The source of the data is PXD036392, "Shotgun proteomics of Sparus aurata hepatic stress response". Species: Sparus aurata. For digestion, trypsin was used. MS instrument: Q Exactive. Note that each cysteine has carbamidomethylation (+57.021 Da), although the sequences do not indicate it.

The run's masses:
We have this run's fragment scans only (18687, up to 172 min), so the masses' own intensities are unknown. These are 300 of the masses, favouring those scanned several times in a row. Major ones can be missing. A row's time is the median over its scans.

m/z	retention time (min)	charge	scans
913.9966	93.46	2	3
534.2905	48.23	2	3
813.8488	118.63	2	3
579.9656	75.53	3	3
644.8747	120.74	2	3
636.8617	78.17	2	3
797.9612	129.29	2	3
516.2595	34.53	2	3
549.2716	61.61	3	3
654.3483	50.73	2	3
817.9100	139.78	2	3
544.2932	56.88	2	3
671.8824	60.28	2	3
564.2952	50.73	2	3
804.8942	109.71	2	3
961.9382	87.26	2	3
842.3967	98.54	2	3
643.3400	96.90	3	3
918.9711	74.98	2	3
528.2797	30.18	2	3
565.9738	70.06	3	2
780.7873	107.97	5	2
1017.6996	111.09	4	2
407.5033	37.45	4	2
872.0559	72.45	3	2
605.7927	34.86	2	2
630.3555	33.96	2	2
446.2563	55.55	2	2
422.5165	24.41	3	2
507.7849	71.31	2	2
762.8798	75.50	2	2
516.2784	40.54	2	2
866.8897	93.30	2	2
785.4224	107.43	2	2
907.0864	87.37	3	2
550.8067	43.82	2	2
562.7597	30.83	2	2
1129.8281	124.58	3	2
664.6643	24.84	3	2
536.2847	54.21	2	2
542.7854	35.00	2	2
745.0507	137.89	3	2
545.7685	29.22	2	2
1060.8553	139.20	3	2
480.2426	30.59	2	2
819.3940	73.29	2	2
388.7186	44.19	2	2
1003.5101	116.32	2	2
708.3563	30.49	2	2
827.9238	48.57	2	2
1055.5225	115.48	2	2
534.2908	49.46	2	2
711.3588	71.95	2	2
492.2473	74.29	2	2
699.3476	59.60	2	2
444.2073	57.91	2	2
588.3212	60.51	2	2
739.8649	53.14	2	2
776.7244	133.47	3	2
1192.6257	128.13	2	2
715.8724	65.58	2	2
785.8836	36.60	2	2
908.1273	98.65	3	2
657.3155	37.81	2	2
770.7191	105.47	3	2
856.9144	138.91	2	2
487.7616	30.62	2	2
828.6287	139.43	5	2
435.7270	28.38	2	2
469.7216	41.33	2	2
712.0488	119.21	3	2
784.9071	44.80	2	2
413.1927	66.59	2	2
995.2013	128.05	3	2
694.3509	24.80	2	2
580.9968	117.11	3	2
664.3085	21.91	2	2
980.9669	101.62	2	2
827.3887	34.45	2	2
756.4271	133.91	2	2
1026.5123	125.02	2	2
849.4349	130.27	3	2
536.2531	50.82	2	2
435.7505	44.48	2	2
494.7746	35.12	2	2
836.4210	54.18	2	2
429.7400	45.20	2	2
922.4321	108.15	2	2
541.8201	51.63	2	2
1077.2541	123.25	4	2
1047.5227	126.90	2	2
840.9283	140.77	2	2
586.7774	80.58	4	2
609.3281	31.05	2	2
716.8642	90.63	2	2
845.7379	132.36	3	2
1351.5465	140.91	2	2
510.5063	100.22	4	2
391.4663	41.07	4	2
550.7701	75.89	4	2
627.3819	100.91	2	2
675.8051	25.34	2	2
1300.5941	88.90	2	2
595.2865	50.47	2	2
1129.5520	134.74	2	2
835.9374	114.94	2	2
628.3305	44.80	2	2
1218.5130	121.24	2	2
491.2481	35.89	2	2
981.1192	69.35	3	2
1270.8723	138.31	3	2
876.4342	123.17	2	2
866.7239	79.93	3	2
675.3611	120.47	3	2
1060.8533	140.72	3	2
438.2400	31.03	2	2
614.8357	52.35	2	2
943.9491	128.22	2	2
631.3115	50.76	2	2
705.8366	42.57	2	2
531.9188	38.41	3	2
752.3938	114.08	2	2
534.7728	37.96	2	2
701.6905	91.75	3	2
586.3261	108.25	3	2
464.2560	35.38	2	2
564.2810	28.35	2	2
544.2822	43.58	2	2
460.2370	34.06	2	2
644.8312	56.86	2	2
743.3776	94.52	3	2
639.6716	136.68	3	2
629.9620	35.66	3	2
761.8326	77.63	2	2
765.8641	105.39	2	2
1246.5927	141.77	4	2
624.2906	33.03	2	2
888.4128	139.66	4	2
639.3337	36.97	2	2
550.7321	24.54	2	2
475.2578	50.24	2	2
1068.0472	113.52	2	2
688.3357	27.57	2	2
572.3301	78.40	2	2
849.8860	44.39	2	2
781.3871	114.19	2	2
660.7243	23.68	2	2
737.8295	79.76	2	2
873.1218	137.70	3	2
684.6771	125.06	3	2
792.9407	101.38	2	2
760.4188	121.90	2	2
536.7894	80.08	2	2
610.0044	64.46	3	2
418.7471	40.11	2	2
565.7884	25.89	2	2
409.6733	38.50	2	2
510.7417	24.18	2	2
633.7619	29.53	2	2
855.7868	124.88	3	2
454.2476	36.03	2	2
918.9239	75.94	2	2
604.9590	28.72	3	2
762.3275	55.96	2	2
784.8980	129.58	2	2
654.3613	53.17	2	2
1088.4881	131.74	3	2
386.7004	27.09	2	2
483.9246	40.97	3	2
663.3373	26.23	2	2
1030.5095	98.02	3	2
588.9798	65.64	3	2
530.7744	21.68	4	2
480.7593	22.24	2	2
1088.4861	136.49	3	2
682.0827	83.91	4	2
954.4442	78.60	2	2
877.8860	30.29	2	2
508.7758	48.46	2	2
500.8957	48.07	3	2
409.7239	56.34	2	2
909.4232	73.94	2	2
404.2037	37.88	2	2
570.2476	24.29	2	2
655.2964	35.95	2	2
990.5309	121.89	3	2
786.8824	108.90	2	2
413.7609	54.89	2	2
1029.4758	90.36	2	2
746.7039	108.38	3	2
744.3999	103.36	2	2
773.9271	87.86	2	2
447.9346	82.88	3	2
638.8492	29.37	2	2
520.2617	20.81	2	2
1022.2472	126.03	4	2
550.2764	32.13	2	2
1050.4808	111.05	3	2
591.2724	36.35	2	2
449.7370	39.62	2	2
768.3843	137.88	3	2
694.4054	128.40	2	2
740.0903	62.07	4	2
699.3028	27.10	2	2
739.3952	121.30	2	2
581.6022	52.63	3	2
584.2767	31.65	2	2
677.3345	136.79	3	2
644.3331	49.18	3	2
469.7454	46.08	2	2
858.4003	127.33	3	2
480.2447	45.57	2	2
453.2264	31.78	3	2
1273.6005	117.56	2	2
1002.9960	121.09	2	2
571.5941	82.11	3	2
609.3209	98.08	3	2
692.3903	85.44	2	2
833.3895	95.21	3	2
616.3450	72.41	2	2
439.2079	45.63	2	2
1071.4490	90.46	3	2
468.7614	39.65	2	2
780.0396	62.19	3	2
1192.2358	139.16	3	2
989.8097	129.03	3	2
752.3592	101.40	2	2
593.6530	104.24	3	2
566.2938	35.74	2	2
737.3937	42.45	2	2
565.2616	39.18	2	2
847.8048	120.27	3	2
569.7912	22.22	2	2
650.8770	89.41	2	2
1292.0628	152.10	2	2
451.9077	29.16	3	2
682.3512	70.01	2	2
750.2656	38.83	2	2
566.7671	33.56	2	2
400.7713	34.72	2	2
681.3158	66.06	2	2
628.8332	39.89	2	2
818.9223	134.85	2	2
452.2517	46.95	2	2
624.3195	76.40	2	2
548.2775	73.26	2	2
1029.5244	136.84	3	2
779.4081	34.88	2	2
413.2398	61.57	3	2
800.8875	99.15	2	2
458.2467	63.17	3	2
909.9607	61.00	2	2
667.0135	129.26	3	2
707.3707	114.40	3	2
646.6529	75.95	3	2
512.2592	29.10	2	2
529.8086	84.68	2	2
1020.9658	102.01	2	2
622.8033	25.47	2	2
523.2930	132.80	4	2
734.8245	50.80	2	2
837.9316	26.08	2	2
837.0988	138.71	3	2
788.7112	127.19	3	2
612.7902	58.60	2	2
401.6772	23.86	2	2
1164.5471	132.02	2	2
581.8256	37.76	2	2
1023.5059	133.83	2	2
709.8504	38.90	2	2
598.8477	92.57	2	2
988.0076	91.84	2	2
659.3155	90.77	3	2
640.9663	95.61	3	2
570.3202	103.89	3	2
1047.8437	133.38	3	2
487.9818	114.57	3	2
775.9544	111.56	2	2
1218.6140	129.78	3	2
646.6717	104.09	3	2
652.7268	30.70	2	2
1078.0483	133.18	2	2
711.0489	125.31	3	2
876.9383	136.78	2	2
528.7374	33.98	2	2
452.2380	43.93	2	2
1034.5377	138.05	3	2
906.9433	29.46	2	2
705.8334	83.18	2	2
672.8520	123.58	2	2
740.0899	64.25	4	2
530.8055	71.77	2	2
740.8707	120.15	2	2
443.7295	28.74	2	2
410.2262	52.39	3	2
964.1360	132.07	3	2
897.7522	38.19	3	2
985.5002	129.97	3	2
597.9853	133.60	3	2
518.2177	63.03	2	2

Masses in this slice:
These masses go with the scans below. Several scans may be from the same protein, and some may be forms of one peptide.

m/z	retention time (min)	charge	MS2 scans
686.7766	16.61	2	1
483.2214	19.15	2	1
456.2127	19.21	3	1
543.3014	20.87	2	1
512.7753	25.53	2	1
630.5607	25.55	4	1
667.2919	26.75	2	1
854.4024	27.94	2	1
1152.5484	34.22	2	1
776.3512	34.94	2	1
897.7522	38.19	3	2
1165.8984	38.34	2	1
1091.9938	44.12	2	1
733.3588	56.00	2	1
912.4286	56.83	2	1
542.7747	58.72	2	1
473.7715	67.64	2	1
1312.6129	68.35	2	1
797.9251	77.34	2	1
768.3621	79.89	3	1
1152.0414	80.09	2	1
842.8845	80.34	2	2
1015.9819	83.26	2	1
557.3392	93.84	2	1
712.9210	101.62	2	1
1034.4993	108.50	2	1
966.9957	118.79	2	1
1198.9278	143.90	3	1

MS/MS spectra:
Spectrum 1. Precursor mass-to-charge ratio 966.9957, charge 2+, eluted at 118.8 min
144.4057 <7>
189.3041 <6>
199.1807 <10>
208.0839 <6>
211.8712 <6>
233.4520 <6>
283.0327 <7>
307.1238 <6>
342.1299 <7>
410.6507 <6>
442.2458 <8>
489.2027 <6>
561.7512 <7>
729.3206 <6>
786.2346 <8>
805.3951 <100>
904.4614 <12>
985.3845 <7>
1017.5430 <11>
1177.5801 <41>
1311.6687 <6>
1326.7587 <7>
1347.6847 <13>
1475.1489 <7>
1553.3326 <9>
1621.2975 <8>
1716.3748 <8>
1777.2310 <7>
Explained peaks: [(805.40, "y8"), (904.46, "y9"), (1017.54, "y10"), (1177.58, "y11"), (1347.68, "y13"), (199.18, "a2")]
Potential peptides: {"LLEETGICLVPGSGFGQR": "90%"}
Source protein: alanine transaminase (Q6K0C2)

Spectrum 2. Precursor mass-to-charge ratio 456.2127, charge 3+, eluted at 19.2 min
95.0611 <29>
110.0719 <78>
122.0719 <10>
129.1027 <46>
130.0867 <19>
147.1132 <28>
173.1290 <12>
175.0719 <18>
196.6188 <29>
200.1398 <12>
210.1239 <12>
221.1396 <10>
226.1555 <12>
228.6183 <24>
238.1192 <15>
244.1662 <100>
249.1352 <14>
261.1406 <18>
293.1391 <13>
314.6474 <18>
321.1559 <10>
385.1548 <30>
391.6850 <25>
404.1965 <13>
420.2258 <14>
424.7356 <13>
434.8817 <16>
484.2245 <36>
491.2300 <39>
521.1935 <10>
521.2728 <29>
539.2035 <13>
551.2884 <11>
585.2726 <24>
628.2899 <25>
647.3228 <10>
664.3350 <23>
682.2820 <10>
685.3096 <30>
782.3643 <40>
Explained peaks: none made
Potential peptides: unidentified

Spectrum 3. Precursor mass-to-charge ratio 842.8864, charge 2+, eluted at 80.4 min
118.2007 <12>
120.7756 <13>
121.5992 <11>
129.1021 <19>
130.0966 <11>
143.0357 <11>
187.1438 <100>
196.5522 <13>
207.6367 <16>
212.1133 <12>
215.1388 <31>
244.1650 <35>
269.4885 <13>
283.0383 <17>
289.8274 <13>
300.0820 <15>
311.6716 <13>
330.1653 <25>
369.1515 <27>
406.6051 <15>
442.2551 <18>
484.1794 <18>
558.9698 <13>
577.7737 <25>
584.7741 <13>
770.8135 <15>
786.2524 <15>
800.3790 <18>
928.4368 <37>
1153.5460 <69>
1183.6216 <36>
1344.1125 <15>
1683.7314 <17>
Explained peaks: [(800.38, "y6"), (928.44, "y8"), (1153.55, "y10"), (215.14, "b2"), (330.17, "b3"), (129.10, "y1-H2O"), (187.14, "a2")]
Potential peptides: {"TIDSDPQGAFCFQAK": "90%"}
Source protein: NODAL modulator 1 (NOMO2, A0A671U6Y2)

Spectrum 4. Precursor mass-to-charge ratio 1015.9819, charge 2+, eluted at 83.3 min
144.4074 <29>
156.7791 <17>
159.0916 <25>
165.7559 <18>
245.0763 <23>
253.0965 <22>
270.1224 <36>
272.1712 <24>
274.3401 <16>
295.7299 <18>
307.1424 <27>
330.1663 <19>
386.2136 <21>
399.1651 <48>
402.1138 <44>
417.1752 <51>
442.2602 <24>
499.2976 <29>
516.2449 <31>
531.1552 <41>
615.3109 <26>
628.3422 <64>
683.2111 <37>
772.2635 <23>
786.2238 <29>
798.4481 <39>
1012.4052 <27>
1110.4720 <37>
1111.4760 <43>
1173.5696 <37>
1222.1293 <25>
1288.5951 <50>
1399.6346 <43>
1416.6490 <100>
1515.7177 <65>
Explained peaks: [(272.17, "y2"), (386.21, "y3"), (499.30, "y4"), (628.34, "y5"), (798.45, "y7"), (1173.57, "y10"), (1288.60, "y11"), (1416.65, "y12"), (1515.72, "y13"), (417.18, "b3"), (516.24, "b4"), (615.31, "b5"), (1399.63, "y12-NH3"), (270.12, "b2-H2O"), (399.17, "b3-H2O"), (330.17, "int(TEV)"), (159.09, "imm W")]
Potential peptides: {"WTEVVQDCSQAVELNPR": "99%"}
Source protein: Mitochondrial import receptor subunit TOM70 (TOMM70, A0A671WCC5)

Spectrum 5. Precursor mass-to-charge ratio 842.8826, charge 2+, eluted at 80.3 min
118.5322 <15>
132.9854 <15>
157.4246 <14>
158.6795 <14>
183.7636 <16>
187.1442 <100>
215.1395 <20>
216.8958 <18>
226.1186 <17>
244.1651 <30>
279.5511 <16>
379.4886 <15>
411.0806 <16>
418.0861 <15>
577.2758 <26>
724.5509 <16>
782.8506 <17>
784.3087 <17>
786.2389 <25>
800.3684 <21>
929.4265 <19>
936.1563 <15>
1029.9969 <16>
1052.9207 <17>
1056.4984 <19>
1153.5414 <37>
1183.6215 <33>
The same precursor as scan 3 and at about the same time. The peaks in common include scan 3's b2, y6 and y10.
Explained peaks: [(800.37, "y6"), (1056.50, "y9"), (1153.54, "y10"), (577.28, "y10^2"), (215.14, "b2"), (187.14, "a2")]
Potential peptides: {"TIDSDPQGAFCFQAK": "75%"}
Source protein: NODAL modulator 1 (NOMO2, A0A671U6Y2), if the peptide is right

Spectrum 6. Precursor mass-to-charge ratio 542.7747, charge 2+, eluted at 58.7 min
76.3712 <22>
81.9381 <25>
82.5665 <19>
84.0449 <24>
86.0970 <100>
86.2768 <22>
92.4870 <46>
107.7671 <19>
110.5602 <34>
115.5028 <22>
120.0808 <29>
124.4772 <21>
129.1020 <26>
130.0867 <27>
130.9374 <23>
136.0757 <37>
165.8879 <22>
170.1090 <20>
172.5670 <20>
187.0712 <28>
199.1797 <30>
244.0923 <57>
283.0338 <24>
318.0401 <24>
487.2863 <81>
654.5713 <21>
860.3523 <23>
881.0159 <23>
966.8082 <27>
Explained peaks: [(487.29, "y5"), (187.07, "b2"), (244.09, "b3"), (129.10, "y1-H2O"), (130.09, "y1-NH3")]
Potential peptides: {"ADGAPWPSVGK": "90%"}
Source protein: Dihydropyrimidine dehydrogenase [NADP(+)] (DPYD, A0A671UTQ1)

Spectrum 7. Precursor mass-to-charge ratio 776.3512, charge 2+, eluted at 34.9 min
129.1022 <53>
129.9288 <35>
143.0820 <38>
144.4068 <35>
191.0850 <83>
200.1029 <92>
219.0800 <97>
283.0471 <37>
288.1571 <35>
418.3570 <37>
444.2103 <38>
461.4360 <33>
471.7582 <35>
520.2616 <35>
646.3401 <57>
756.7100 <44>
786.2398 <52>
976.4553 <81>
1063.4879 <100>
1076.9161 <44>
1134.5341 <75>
Explained peaks: [(646.34, "y6"), (976.46, "y10"), (1063.49, "y11"), (1134.53, "y12"), (219.08, "b2"), (129.10, "y1-H2O"), (444.21, "y4-H2O"), (191.09, "a2"), (143.08, "int(AA)"), (200.10, "int(AQ)")]
Potential peptides: {"SMAQASGDSAALDEAK": "90%"}
Source protein: NODAL modulator 1 (NOMO2, A0A671U6Y2)

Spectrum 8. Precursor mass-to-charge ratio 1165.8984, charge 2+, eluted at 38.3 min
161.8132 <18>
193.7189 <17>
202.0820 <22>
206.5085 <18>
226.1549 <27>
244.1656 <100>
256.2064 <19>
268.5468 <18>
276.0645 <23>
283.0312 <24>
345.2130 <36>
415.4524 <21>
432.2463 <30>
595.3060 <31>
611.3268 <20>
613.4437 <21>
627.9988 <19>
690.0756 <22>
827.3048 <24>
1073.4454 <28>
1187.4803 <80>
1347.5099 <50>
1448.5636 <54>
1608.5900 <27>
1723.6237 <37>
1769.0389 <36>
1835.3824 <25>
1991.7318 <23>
Explained peaks: [(244.17, "y2"), (345.21, "y3"), (432.25, "y4"), (595.31, "y5"), (1073.45, "y9"), (1187.48, "y11"), (1347.51, "y12"), (1448.56, "y13"), (1608.59, "y14"), (1723.62, "y15"), (202.08, "b2"), (226.15, "y2-H2O"), (276.06, "int(DC)")]
Potential peptides: {"NSDCMDCTCGGCCSAYSTPK": "99%"}
Source protein: Beta-microseminoprotein (LOC115582171, A0A671UN33)

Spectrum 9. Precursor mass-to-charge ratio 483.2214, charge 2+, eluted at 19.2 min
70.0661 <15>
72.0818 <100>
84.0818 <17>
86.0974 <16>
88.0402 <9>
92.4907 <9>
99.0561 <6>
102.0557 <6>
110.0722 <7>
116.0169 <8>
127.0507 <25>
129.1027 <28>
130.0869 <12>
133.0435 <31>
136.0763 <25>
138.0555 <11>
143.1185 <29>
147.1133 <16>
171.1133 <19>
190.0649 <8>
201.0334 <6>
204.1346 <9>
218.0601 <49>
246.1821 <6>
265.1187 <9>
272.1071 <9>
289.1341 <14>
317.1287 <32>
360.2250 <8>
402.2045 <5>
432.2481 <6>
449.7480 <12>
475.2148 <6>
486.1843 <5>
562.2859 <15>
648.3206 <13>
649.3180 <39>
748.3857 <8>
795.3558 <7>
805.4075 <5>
Explained peaks: [(147.11, "y1"), (246.18, "y2"), (360.23, "y3"), (562.29, "y5"), (649.32, "y6"), (748.39, "y7"), (805.41, "y8"), (218.06, "b2"), (317.13, "b3"), (129.10, "y1-H2O"), (130.09, "y1-NH3"), (133.04, "a1"), (190.06, "a2"), (289.13, "a3"), (72.08, "imm V"), (84.08, "imm K-NH3"), (88.04, "imm D")]
Potential peptides: {"CGVSSDNVK": "99%"}
Source protein: Malate dehydrogenase (MDH1, A0A671TE49)

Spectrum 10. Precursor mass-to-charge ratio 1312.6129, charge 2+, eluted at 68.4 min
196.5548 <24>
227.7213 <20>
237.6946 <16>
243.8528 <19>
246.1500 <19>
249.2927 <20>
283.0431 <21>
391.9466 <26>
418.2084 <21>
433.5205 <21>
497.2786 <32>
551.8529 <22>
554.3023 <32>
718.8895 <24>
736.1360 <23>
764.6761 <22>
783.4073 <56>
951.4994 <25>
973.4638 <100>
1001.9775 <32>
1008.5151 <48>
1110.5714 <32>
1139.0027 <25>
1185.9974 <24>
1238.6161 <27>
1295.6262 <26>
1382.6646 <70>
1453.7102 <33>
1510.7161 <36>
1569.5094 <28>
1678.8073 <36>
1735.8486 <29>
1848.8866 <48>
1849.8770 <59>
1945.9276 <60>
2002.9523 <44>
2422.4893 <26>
Explained peaks: [(497.28, "y5"), (554.30, "y6"), (783.41, "y9"), (951.50, "y11"), (1008.52, "y12"), (1238.62, "y14"), (1295.63, "y15"), (1382.66, "y16"), (1453.71, "y17"), (1510.72, "y18"), (1678.81, "y20"), (1735.85, "y21"), (1848.89, "y22"), (1945.93, "y23"), (973.46, "y23^2"), (2002.95, "y24"), (1001.98, "y24^2"), (1849.88, "y22+i")]
Potential peptides: {"GFTGMQGPP(ox)GPAGASGETGPAGTAGPAGPR": "98%"}
Source protein: Collagen, type I, alpha 1a (col1a1a, A0A671YMN4)

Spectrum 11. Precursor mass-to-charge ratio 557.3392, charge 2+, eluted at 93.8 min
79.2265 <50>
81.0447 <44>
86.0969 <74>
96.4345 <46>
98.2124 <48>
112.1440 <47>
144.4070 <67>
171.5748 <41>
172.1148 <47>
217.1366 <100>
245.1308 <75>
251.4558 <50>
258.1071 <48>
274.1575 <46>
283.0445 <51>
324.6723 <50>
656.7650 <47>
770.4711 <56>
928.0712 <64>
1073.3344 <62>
Explained peaks: [(770.47, "y7"), (245.13, "b2"), (217.14, "a2"), (86.10, "imm L/I")]
Potential peptides: {"MLVPQVVSLK": "60%"}
Source protein: Regulator of chromosome condensation 1 (RCC1, A0A671W5U6), if the peptide is right

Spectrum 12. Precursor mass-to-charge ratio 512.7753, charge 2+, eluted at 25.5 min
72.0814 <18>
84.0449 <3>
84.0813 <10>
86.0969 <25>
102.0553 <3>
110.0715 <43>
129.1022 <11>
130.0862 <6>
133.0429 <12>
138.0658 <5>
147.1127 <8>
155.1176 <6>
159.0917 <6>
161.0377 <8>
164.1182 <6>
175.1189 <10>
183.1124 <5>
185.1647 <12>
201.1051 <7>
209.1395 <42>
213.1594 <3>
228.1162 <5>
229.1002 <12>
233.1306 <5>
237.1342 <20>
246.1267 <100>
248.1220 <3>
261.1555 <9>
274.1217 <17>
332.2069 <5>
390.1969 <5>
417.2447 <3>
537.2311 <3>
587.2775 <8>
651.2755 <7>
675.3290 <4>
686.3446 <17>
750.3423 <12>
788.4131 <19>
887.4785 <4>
Explained peaks: [(175.12, "y1"), (417.24, "y3"), (675.33, "y5"), (788.41, "y6"), (887.48, "y7"), (237.13, "b2"), (332.21, "b3-H2O"), (209.14, "a2"), (72.08, "imm V"), (84.04, "imm E-H2O"), (86.10, "imm L/I"), (102.06, "imm E"), (110.07, "imm H")]
Potential peptides: {"HVIEEIER": "99%"}
Source protein: Galactokinase (galk1, A0A671VEI1)
Likely also present: CIVNM(ox)EGGK/2 at m/z 512.23, with y1 147.11, y3 261.16, b2 274.12, y4 390.20, y5 537.23, y6 651.28, y7 750.34

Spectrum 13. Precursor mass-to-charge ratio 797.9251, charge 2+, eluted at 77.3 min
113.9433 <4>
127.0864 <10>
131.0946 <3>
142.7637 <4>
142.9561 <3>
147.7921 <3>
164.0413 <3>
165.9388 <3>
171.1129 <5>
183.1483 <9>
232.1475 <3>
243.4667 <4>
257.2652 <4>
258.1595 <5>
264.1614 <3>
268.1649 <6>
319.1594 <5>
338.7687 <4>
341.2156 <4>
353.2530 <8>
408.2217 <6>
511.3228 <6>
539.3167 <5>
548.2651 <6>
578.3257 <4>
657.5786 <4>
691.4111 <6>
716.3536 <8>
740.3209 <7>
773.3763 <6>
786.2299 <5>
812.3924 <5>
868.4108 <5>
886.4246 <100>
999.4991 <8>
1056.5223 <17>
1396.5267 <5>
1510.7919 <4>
Explained peaks: [(319.16, "y3"), (548.27, "y6"), (716.35, "y8"), (773.38, "y9"), (886.42, "y10"), (999.50, "y11"), (1056.52, "y12"), (171.11, "b2"), (539.32, "b6"), (868.41, "y10-H2O"), (408.22, "b5-H2O"), (578.33, "b7-H2O"), (691.41, "b8-H2O"), (511.32, "a6"), (268.16, "int(GPI)")]
Potential peptides: {"GLTGPIGLP(ox)GPAGATGDK": "40%"}
Source protein: Collagen, type I, alpha 1a (col1a1a, A0A671YMN4), if the peptide is right

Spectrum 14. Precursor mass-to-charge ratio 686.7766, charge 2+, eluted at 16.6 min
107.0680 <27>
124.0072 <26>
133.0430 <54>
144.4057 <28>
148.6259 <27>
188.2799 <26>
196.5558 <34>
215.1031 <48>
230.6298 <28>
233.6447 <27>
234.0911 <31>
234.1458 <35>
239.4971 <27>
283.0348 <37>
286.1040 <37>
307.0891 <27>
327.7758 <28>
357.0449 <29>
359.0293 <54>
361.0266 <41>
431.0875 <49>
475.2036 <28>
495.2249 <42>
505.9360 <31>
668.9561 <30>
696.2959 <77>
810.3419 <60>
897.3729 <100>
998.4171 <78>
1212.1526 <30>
Explained peaks: [(234.15, "y2"), (495.22, "y4"), (696.30, "y6"), (810.34, "y7"), (897.37, "y8"), (998.42, "y9"), (215.10, "b2"), (133.04, "imm C(cam)")]
Potential peptides: {"VDCTSNSNTCSK": "99%"}
Source protein: Protein disulfide-isomerase (PDIA3, A0A671XUZ4)

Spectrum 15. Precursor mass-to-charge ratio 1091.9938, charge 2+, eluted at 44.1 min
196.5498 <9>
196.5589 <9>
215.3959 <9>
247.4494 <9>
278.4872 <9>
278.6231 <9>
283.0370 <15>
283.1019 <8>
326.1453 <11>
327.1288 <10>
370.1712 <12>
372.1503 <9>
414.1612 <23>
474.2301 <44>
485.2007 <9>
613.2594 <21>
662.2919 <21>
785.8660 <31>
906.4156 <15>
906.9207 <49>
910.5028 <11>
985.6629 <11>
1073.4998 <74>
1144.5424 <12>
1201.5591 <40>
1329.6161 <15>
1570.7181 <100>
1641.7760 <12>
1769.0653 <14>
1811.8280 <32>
Explained peaks: [(474.23, "y4"), (662.29, "y6"), (1073.50, "y10"), (1144.54, "y11"), (1201.56, "y12"), (1329.62, "y13"), (1570.72, "y16"), (785.87, "y16^2"), (1641.78, "y17"), (1811.83, "y19"), (906.42, "y19^2"), (372.15, "b5"), (485.20, "b6"), (613.26, "b8"), (283.10, "b4-H2O"), (370.17, "int(P(ox)GAQ)")]
Potential peptides: {"GDAGAP(ox)GAP(ox)GAQGAP(ox)GLQGMP(ox)GER": "40%"}
Source protein: Collagen, type I, alpha 1a (col1a1a, A0A671YMN4), if the peptide is right

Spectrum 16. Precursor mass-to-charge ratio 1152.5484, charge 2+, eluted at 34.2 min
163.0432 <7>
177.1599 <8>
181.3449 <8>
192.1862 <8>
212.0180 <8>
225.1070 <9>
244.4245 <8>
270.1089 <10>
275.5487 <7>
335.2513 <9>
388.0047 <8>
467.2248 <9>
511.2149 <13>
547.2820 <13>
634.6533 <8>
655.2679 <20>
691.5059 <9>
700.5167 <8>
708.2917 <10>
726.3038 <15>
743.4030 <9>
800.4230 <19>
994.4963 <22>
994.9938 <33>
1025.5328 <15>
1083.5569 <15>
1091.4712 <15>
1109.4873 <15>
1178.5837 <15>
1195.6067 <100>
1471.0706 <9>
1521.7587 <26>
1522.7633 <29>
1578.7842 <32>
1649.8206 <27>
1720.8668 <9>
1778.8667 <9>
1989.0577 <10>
Explained peaks: [(547.28, "y6"), (743.40, "y8"), (800.42, "y9"), (1025.53, "y11"), (1195.61, "y13"), (1521.76, "y17"), (1578.78, "y18"), (1649.82, "y19"), (1720.87, "y20"), (994.50, "y23^2"), (655.27, "b8"), (726.30, "b9"), (1109.49, "b14"), (1178.58, "y13-NH3"), (708.29, "b9-H2O"), (1091.47, "b14-H2O"), (467.22, "int(PP(ox)GAAG)"), (994.99, "y23^2+i"), (1522.76, "y17+i")]
Potential peptides: {"GDSGPP(ox)GAAGPTGAP(ox)GPQGPVGNTGAK": "35%"}
Source protein: Collagen, type I, alpha 1a (col1a1a, A0A671YMN4), if the peptide is right

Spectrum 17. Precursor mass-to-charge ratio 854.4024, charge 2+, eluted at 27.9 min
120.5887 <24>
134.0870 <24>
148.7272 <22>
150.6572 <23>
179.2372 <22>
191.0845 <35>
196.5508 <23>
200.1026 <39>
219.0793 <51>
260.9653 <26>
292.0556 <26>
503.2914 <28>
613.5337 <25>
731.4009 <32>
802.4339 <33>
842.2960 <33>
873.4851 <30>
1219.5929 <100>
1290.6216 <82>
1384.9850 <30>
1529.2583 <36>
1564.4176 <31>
Relative to scan 7, the neutral mass is about 156.10 Da heavier. The peaks in common include that scan's b2. Shifted by that mass: that scan's y6 to 802.43 (y7 here), y11 to 1219.59 (y12 here), y12 to 1290.62 (y13 here).
Explained peaks: [(503.29, "y4"), (731.40, "y6"), (802.43, "y7"), (873.49, "y8"), (1219.59, "y12"), (1290.62, "y13"), (219.08, "b2"), (191.08, "a2"), (200.10, "int(AQ)")]
Potential peptides: {"SMAQASGDSAALDEAKR": "90%"}
Source protein: NODAL modulator 1 (NOMO2, A0A671U6Y2)

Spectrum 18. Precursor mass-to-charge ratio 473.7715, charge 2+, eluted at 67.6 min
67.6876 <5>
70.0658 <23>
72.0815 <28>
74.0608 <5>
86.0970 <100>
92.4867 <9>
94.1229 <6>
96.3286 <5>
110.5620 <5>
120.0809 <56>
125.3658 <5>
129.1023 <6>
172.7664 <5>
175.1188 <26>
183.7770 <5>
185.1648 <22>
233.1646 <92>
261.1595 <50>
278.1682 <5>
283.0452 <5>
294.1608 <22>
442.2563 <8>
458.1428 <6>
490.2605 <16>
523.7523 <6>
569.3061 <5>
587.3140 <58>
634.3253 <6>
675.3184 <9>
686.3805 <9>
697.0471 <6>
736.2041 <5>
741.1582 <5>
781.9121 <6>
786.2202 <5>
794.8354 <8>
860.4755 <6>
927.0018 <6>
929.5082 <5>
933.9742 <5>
Explained peaks: [(175.12, "y1"), (490.26, "y4"), (587.31, "y5"), (294.16, "y5^2"), (686.38, "y6"), (261.16, "b2"), (569.31, "y5-H2O"), (233.16, "a2"), (70.07, "imm P"), (72.08, "imm V"), (86.10, "imm L/I"), (120.08, "imm F")]
Potential peptides: {"FIVPSVER": "95%"}
Source protein: alcohol dehydrogenase (NADP(+)) (akr1a1a, A0A671VS04)

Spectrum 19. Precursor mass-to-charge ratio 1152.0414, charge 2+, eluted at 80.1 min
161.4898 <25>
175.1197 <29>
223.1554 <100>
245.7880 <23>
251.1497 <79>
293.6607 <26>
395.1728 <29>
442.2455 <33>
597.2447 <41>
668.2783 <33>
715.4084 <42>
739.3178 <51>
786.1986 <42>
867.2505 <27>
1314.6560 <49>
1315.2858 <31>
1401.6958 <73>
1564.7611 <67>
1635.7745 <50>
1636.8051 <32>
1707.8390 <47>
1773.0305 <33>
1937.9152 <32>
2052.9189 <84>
Explained peaks: [(175.12, "y1"), (715.41, "y7"), (1314.66, "y12"), (1401.70, "y13"), (1564.76, "y14"), (1635.77, "y15"), (1937.92, "y18"), (2052.92, "y19"), (251.15, "b2"), (597.24, "b5"), (668.28, "b6"), (739.32, "b7"), (223.16, "a2")]
Potential peptides: {"HIDCAAAYSNEQEVGEALAVR": "90%"}
Source protein: alcohol dehydrogenase (NADP(+)) (akr1a1a, A0A671VS04)

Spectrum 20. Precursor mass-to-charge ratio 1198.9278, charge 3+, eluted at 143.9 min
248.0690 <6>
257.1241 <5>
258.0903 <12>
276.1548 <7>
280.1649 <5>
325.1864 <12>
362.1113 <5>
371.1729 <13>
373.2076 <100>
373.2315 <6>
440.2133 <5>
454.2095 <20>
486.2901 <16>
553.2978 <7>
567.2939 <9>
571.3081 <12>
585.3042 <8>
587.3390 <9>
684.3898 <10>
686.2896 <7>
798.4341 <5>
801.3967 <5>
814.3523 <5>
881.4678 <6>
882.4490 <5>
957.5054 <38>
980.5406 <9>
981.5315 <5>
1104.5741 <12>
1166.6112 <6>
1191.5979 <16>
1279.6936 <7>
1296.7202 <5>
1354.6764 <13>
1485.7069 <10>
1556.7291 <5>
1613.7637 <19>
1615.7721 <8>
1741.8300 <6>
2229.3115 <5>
Explained peaks: [(276.15, "y2"), (373.21, "y3"), (486.29, "y4"), (587.34, "y5"), (957.51, "y8"), (1104.57, "y9"), (1191.60, "y10"), (1354.68, "y11"), (1485.71, "y12"), (1556.73, "y13"), (1613.76, "y14"), (1741.83, "y15"), (571.31, "b5"), (684.39, "b6"), (798.43, "b7"), (1296.72, "b12"), (553.30, "b5-H2O"), (881.47, "b8-H2O"), (882.45, "b8-NH3"), (980.54, "b9-H2O"), (981.53, "b9-NH3"), (1166.61, "b11-NH3"), (1279.69, "b12-NH3"), (248.07, "int(SC)"), (257.12, "int(QGA)"), (258.09, "int(PC)"), (325.19, "int(PVQ)"), (362.11, "int(SCN)"), (371.17, "int(PCI)"), (585.30, "int(PCITI)")]
Potential peptides: {"LTEQVLNTVQGISCNPVQGAMYSFPCITIPEK": "99%"}
Source protein: alanine transaminase (Q6K0C2)

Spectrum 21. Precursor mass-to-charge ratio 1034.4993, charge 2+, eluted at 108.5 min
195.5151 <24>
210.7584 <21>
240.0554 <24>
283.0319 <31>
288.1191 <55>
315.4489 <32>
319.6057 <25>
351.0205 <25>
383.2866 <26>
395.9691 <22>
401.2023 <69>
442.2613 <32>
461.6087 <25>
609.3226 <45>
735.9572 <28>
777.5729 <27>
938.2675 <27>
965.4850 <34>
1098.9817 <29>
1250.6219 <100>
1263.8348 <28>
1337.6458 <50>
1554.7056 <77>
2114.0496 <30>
Explained peaks: [(609.32, "y5"), (965.49, "y9"), (1250.62, "y12"), (1337.65, "y13"), (1554.71, "y15"), (401.20, "b4"), (288.12, "int(SAE)")]
Potential peptides: {"ISAELGCSPTSADVAAYLDK": "90%"}
Source protein: Kynureninase (KYNU, A0A671YUM8)

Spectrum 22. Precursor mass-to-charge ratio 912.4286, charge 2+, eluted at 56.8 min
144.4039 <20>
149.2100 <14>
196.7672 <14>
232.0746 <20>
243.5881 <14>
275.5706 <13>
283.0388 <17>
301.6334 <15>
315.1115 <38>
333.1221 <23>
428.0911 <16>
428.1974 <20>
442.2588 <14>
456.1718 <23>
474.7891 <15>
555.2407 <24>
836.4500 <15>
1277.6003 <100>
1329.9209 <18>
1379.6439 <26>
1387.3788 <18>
Explained peaks: [(1277.60, "y10"), (232.07, "b2"), (333.12, "b3"), (315.11, "b3-H2O"), (428.20, "b4-H2O")]
Potential peptides: {"CATITPDEERVEEFK": "60%"}
Source protein: isocitrate dehydrogenase (NADP(+)) (IDH2, A0A671WT70), if the peptide is right

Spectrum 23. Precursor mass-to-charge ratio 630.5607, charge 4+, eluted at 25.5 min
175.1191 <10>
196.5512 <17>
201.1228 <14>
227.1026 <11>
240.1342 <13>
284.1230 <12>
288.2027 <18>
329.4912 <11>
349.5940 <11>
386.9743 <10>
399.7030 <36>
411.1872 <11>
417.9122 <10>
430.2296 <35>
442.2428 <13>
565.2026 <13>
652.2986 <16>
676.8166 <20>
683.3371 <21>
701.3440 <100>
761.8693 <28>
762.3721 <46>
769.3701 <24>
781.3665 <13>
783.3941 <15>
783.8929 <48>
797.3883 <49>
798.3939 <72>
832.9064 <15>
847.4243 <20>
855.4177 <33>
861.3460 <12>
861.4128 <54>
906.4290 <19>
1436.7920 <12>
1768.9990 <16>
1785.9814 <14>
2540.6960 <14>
Explained peaks: [(430.23, "y4"), (701.34, "y7"), (798.39, "y8"), (399.70, "y8^2"), (855.42, "y9"), (783.39, "y25^3"), (676.82, "b14^2"), (761.87, "b16^2"), (797.39, "b17^2"), (832.91, "b18^2"), (861.41, "b19^2"), (683.34, "y7-H2O"), (781.37, "y8-NH3"), (284.12, "int(PGE)"), (762.37, "b16^2+i")]
Potential peptides: {"GNRGETGPAGRP(ox)GELGAAGPP(ox)GTPGEK": "30%"}
Source protein: Collagen, type I, alpha 1a (col1a1a, A0A671YMN4), if the peptide is right

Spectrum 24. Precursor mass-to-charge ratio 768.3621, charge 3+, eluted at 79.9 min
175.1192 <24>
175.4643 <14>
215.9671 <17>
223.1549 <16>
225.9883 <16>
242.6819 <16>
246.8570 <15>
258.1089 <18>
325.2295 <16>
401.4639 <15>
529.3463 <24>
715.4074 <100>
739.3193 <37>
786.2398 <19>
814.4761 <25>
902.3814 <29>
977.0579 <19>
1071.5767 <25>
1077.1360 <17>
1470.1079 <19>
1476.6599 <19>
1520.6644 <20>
Same neutral mass as scan 19, in a different charge state and at about the same time. The peaks in common include that scan's b7, y1 and y7.
Explained peaks: [(175.12, "y1"), (529.35, "y5"), (715.41, "y7"), (814.48, "y8"), (1071.58, "y10"), (739.32, "b7"), (902.38, "b8"), (223.15, "a2"), (258.11, "int(EQ)")]
Potential peptides: {"HIDCAAAYSNEQEVGEALAVR": "90%"}
Source protein: alcohol dehydrogenase (NADP(+)) (akr1a1a, A0A671VS04)

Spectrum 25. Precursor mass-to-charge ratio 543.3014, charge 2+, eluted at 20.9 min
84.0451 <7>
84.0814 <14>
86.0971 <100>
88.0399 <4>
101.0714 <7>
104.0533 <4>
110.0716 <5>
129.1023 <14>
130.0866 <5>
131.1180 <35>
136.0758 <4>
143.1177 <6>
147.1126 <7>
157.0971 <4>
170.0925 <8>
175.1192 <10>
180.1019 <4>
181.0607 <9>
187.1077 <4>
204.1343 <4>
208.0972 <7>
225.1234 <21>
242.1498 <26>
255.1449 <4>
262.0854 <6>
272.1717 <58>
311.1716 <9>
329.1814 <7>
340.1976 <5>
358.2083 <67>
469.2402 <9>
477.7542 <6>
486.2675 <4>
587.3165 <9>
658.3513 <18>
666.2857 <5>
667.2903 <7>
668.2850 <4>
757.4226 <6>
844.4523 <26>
Explained peaks: [(147.11, "y1"), (204.13, "y2"), (358.21, "y4"), (486.27, "y5"), (587.32, "y6"), (658.35, "y7"), (757.42, "y8"), (844.45, "y9"), (242.15, "b2"), (329.18, "b3"), (129.10, "y1-H2O"), (130.09, "y1-NH3"), (187.11, "y2-NH3"), (340.20, "y4-H2O"), (469.24, "y5-NH3"), (477.75, "y10-H2O^2"), (225.12, "b2-NH3"), (311.17, "b3-H2O"), (84.05, "imm Q-NH3"), (84.08, "imm K-NH3"), (86.10, "imm L/I"), (101.07, "imm Q")]
Potential peptides: {"LQSVATQPGGK": "99%"}
Source protein: NODAL modulator 1 (NOMO2, A0A671U6Y2)

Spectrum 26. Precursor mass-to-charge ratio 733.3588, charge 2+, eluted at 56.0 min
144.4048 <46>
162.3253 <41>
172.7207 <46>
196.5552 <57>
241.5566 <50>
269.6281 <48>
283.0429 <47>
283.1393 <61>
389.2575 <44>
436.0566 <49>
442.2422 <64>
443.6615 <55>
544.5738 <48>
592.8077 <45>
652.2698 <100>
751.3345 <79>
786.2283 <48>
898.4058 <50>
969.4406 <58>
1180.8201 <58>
Explained peaks: [(652.27, "y7"), (751.33, "y8"), (898.41, "y9"), (969.44, "y10"), (283.14, "b3")]
Potential peptides: {"PGQTLAFVGSSGCGK": "90%"}
Source protein: Bile salt export pump (ABCB11, A0A671Y7U9)

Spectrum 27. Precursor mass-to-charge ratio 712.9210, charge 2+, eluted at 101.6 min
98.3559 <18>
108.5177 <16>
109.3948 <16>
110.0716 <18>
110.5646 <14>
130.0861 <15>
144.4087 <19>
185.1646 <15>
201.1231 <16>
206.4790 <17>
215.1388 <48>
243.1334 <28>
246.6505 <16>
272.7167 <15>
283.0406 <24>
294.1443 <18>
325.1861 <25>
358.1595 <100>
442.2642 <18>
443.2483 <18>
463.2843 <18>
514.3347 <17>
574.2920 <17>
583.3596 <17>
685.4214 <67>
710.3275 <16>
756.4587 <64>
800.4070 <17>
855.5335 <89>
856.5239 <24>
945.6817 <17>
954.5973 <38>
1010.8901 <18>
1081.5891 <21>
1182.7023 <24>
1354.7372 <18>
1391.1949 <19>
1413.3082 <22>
Explained peaks: [(685.42, "y7"), (756.46, "y8"), (855.53, "y9"), (954.60, "y10"), (1182.70, "y12"), (243.13, "b2"), (358.16, "b3"), (130.09, "y1-NH3"), (215.14, "a2"), (201.12, "int(VT)"), (325.19, "int(PAGV)")]
Potential peptides: {"LEDLVVAPAGVTLK": "90%"}
Source protein: Inosine-5'-monophosphate dehydrogenase (IMPDH2, A0A671YW46)

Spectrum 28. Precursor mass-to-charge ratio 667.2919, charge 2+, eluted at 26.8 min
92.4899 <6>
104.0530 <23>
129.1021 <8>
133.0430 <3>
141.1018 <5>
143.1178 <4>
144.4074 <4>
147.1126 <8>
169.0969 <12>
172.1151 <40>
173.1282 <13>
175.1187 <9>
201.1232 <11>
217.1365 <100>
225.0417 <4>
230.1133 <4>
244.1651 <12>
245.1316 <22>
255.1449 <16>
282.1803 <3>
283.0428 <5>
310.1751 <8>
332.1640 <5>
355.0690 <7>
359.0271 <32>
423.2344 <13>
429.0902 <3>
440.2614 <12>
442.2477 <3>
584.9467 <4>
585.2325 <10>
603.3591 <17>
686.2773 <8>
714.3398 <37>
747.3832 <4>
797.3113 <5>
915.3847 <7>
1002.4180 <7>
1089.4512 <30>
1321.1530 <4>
Explained peaks: [(147.11, "y1"), (310.18, "y2"), (585.23, "y4"), (686.28, "y5"), (915.38, "y7"), (1002.42, "y8"), (1089.45, "y9"), (245.13, "b2"), (332.16, "b3"), (129.10, "y1-H2O"), (797.31, "y6-NH3"), (217.14, "a2"), (173.13, "int(IS-CO)"), (201.12, "int(IS)"), (230.11, "int(TQ)"), (104.05, "imm M"), (133.04, "imm C(cam)")]
Potential peptides: {"MISSTQTCDYK": "99%"}
Source protein: Vitellogenin domain-containing protein (pum2, A0A671W5P2)

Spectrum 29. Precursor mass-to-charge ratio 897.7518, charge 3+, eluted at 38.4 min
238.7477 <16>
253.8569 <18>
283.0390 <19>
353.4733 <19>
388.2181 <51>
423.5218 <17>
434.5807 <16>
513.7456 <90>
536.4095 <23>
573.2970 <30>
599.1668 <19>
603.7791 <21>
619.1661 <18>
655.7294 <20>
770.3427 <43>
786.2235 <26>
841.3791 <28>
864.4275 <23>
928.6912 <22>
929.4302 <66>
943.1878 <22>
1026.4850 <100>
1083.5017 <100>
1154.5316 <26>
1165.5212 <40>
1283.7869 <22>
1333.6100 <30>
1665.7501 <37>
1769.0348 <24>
Explained peaks: [(388.22, "y4"), (573.30, "y6"), (929.43, "y10"), (1026.49, "y11"), (513.75, "y11^2"), (1083.50, "y12"), (1154.53, "y13"), (770.34, "b8"), (841.38, "b9"), (1165.52, "b13"), (1333.61, "b15"), (1665.75, "b19")]
Potential peptides: {"GAP(ox)GERGEAGPP(ox)GPAGFAGPP(ox)GADGQP(ox)GAK": "35%"}
Source protein: Collagen, type I, alpha 1a (col1a1a, A0A671YMN4), if the peptide is right

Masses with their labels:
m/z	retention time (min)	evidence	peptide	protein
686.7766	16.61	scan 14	VDCTSNSNTCSK	PDIA3
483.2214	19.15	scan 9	CGVSSDNVK	MDH1
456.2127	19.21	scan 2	no label	-
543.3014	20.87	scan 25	LQSVATQPGGK	NOMO2
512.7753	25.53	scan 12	HVIEEIER	galk1
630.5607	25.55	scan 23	GNRGETGPAGRP(ox)GELGAAGPP(ox)GTPGEK (only a guess)	col1a1a, if the peptide is right
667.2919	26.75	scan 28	MISSTQTCDYK	pum2
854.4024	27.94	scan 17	SMAQASGDSAALDEAKR	NOMO2
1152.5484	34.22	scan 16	GDSGPP(ox)GAAGPTGAP(ox)GPQGPVGNTGAK (only a guess)	col1a1a, if the peptide is right
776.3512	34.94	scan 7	SMAQASGDSAALDEAK	NOMO2
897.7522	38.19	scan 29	GAP(ox)GERGEAGPP(ox)GPAGFAGPP(ox)GADGQP(ox)GAK (only a guess)	col1a1a, if the peptide is right
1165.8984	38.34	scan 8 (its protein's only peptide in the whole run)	NSDCMDCTCGGCCSAYSTPK	Beta-microseminoprotein (A0A671UN33) (rests on one peptide)
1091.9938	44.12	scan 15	GDAGAP(ox)GAP(ox)GAQGAP(ox)GLQGMP(ox)GER (only a guess)	col1a1a, if the peptide is right
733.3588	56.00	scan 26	PGQTLAFVGSSGCGK	ABCB11
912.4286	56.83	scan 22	CATITPDEERVEEFK (uncertain)	IDH2, if the peptide is right
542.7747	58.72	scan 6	ADGAPWPSVGK	DPYD
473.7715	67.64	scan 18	FIVPSVER	akr1a1a
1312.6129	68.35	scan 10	GFTGMQGPP(ox)GPAGASGETGPAGTAGPAGPR	col1a1a
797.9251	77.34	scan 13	GLTGPIGLP(ox)GPAGATGDK (only a guess)	col1a1a, if the peptide is right
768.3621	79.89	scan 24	HIDCAAAYSNEQEVGEALAVR	akr1a1a
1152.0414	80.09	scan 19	HIDCAAAYSNEQEVGEALAVR	akr1a1a
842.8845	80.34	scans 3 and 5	TIDSDPQGAFCFQAK	NOMO2
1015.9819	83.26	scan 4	WTEVVQDCSQAVELNPR	TOMM70
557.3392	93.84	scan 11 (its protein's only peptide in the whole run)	MLVPQVVSLK (uncertain)	RCC1, if the peptide is right (rests on one peptide)
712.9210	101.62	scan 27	LEDLVVAPAGVTLK	IMPDH2
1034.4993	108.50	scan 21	ISAELGCSPTSADVAAYLDK	KYNU
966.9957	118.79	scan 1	LLEETGICLVPGSGFGQR	alanine transaminase (Q6K0C2)
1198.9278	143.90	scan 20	LTEQVLNTVQGISCNPVQGAMYSFPCITIPEK	alanine transaminase (Q6K0C2)

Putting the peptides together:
- Scans 1 and 20: 2 peptides of alanine transaminase (Q6K0C2). These scans cover residues 450-481 and 501-518 of its 554 residues.
- Scans 3, 7, 17 and 25: 4 peptides of NODAL modulator 1 (NOMO2, A0A671U6Y2). These scans cover residues 157-167, 442-456 and 1195-1211 of its 1248 residues. Scan 5 may belong here too.
- Scans 18, 19 and 24: 2 peptides of alcohol dehydrogenase (NADP(+)) (akr1a1a, A0A671VS04). These scans cover residues 42-62 and 297-304 of its 324 residues.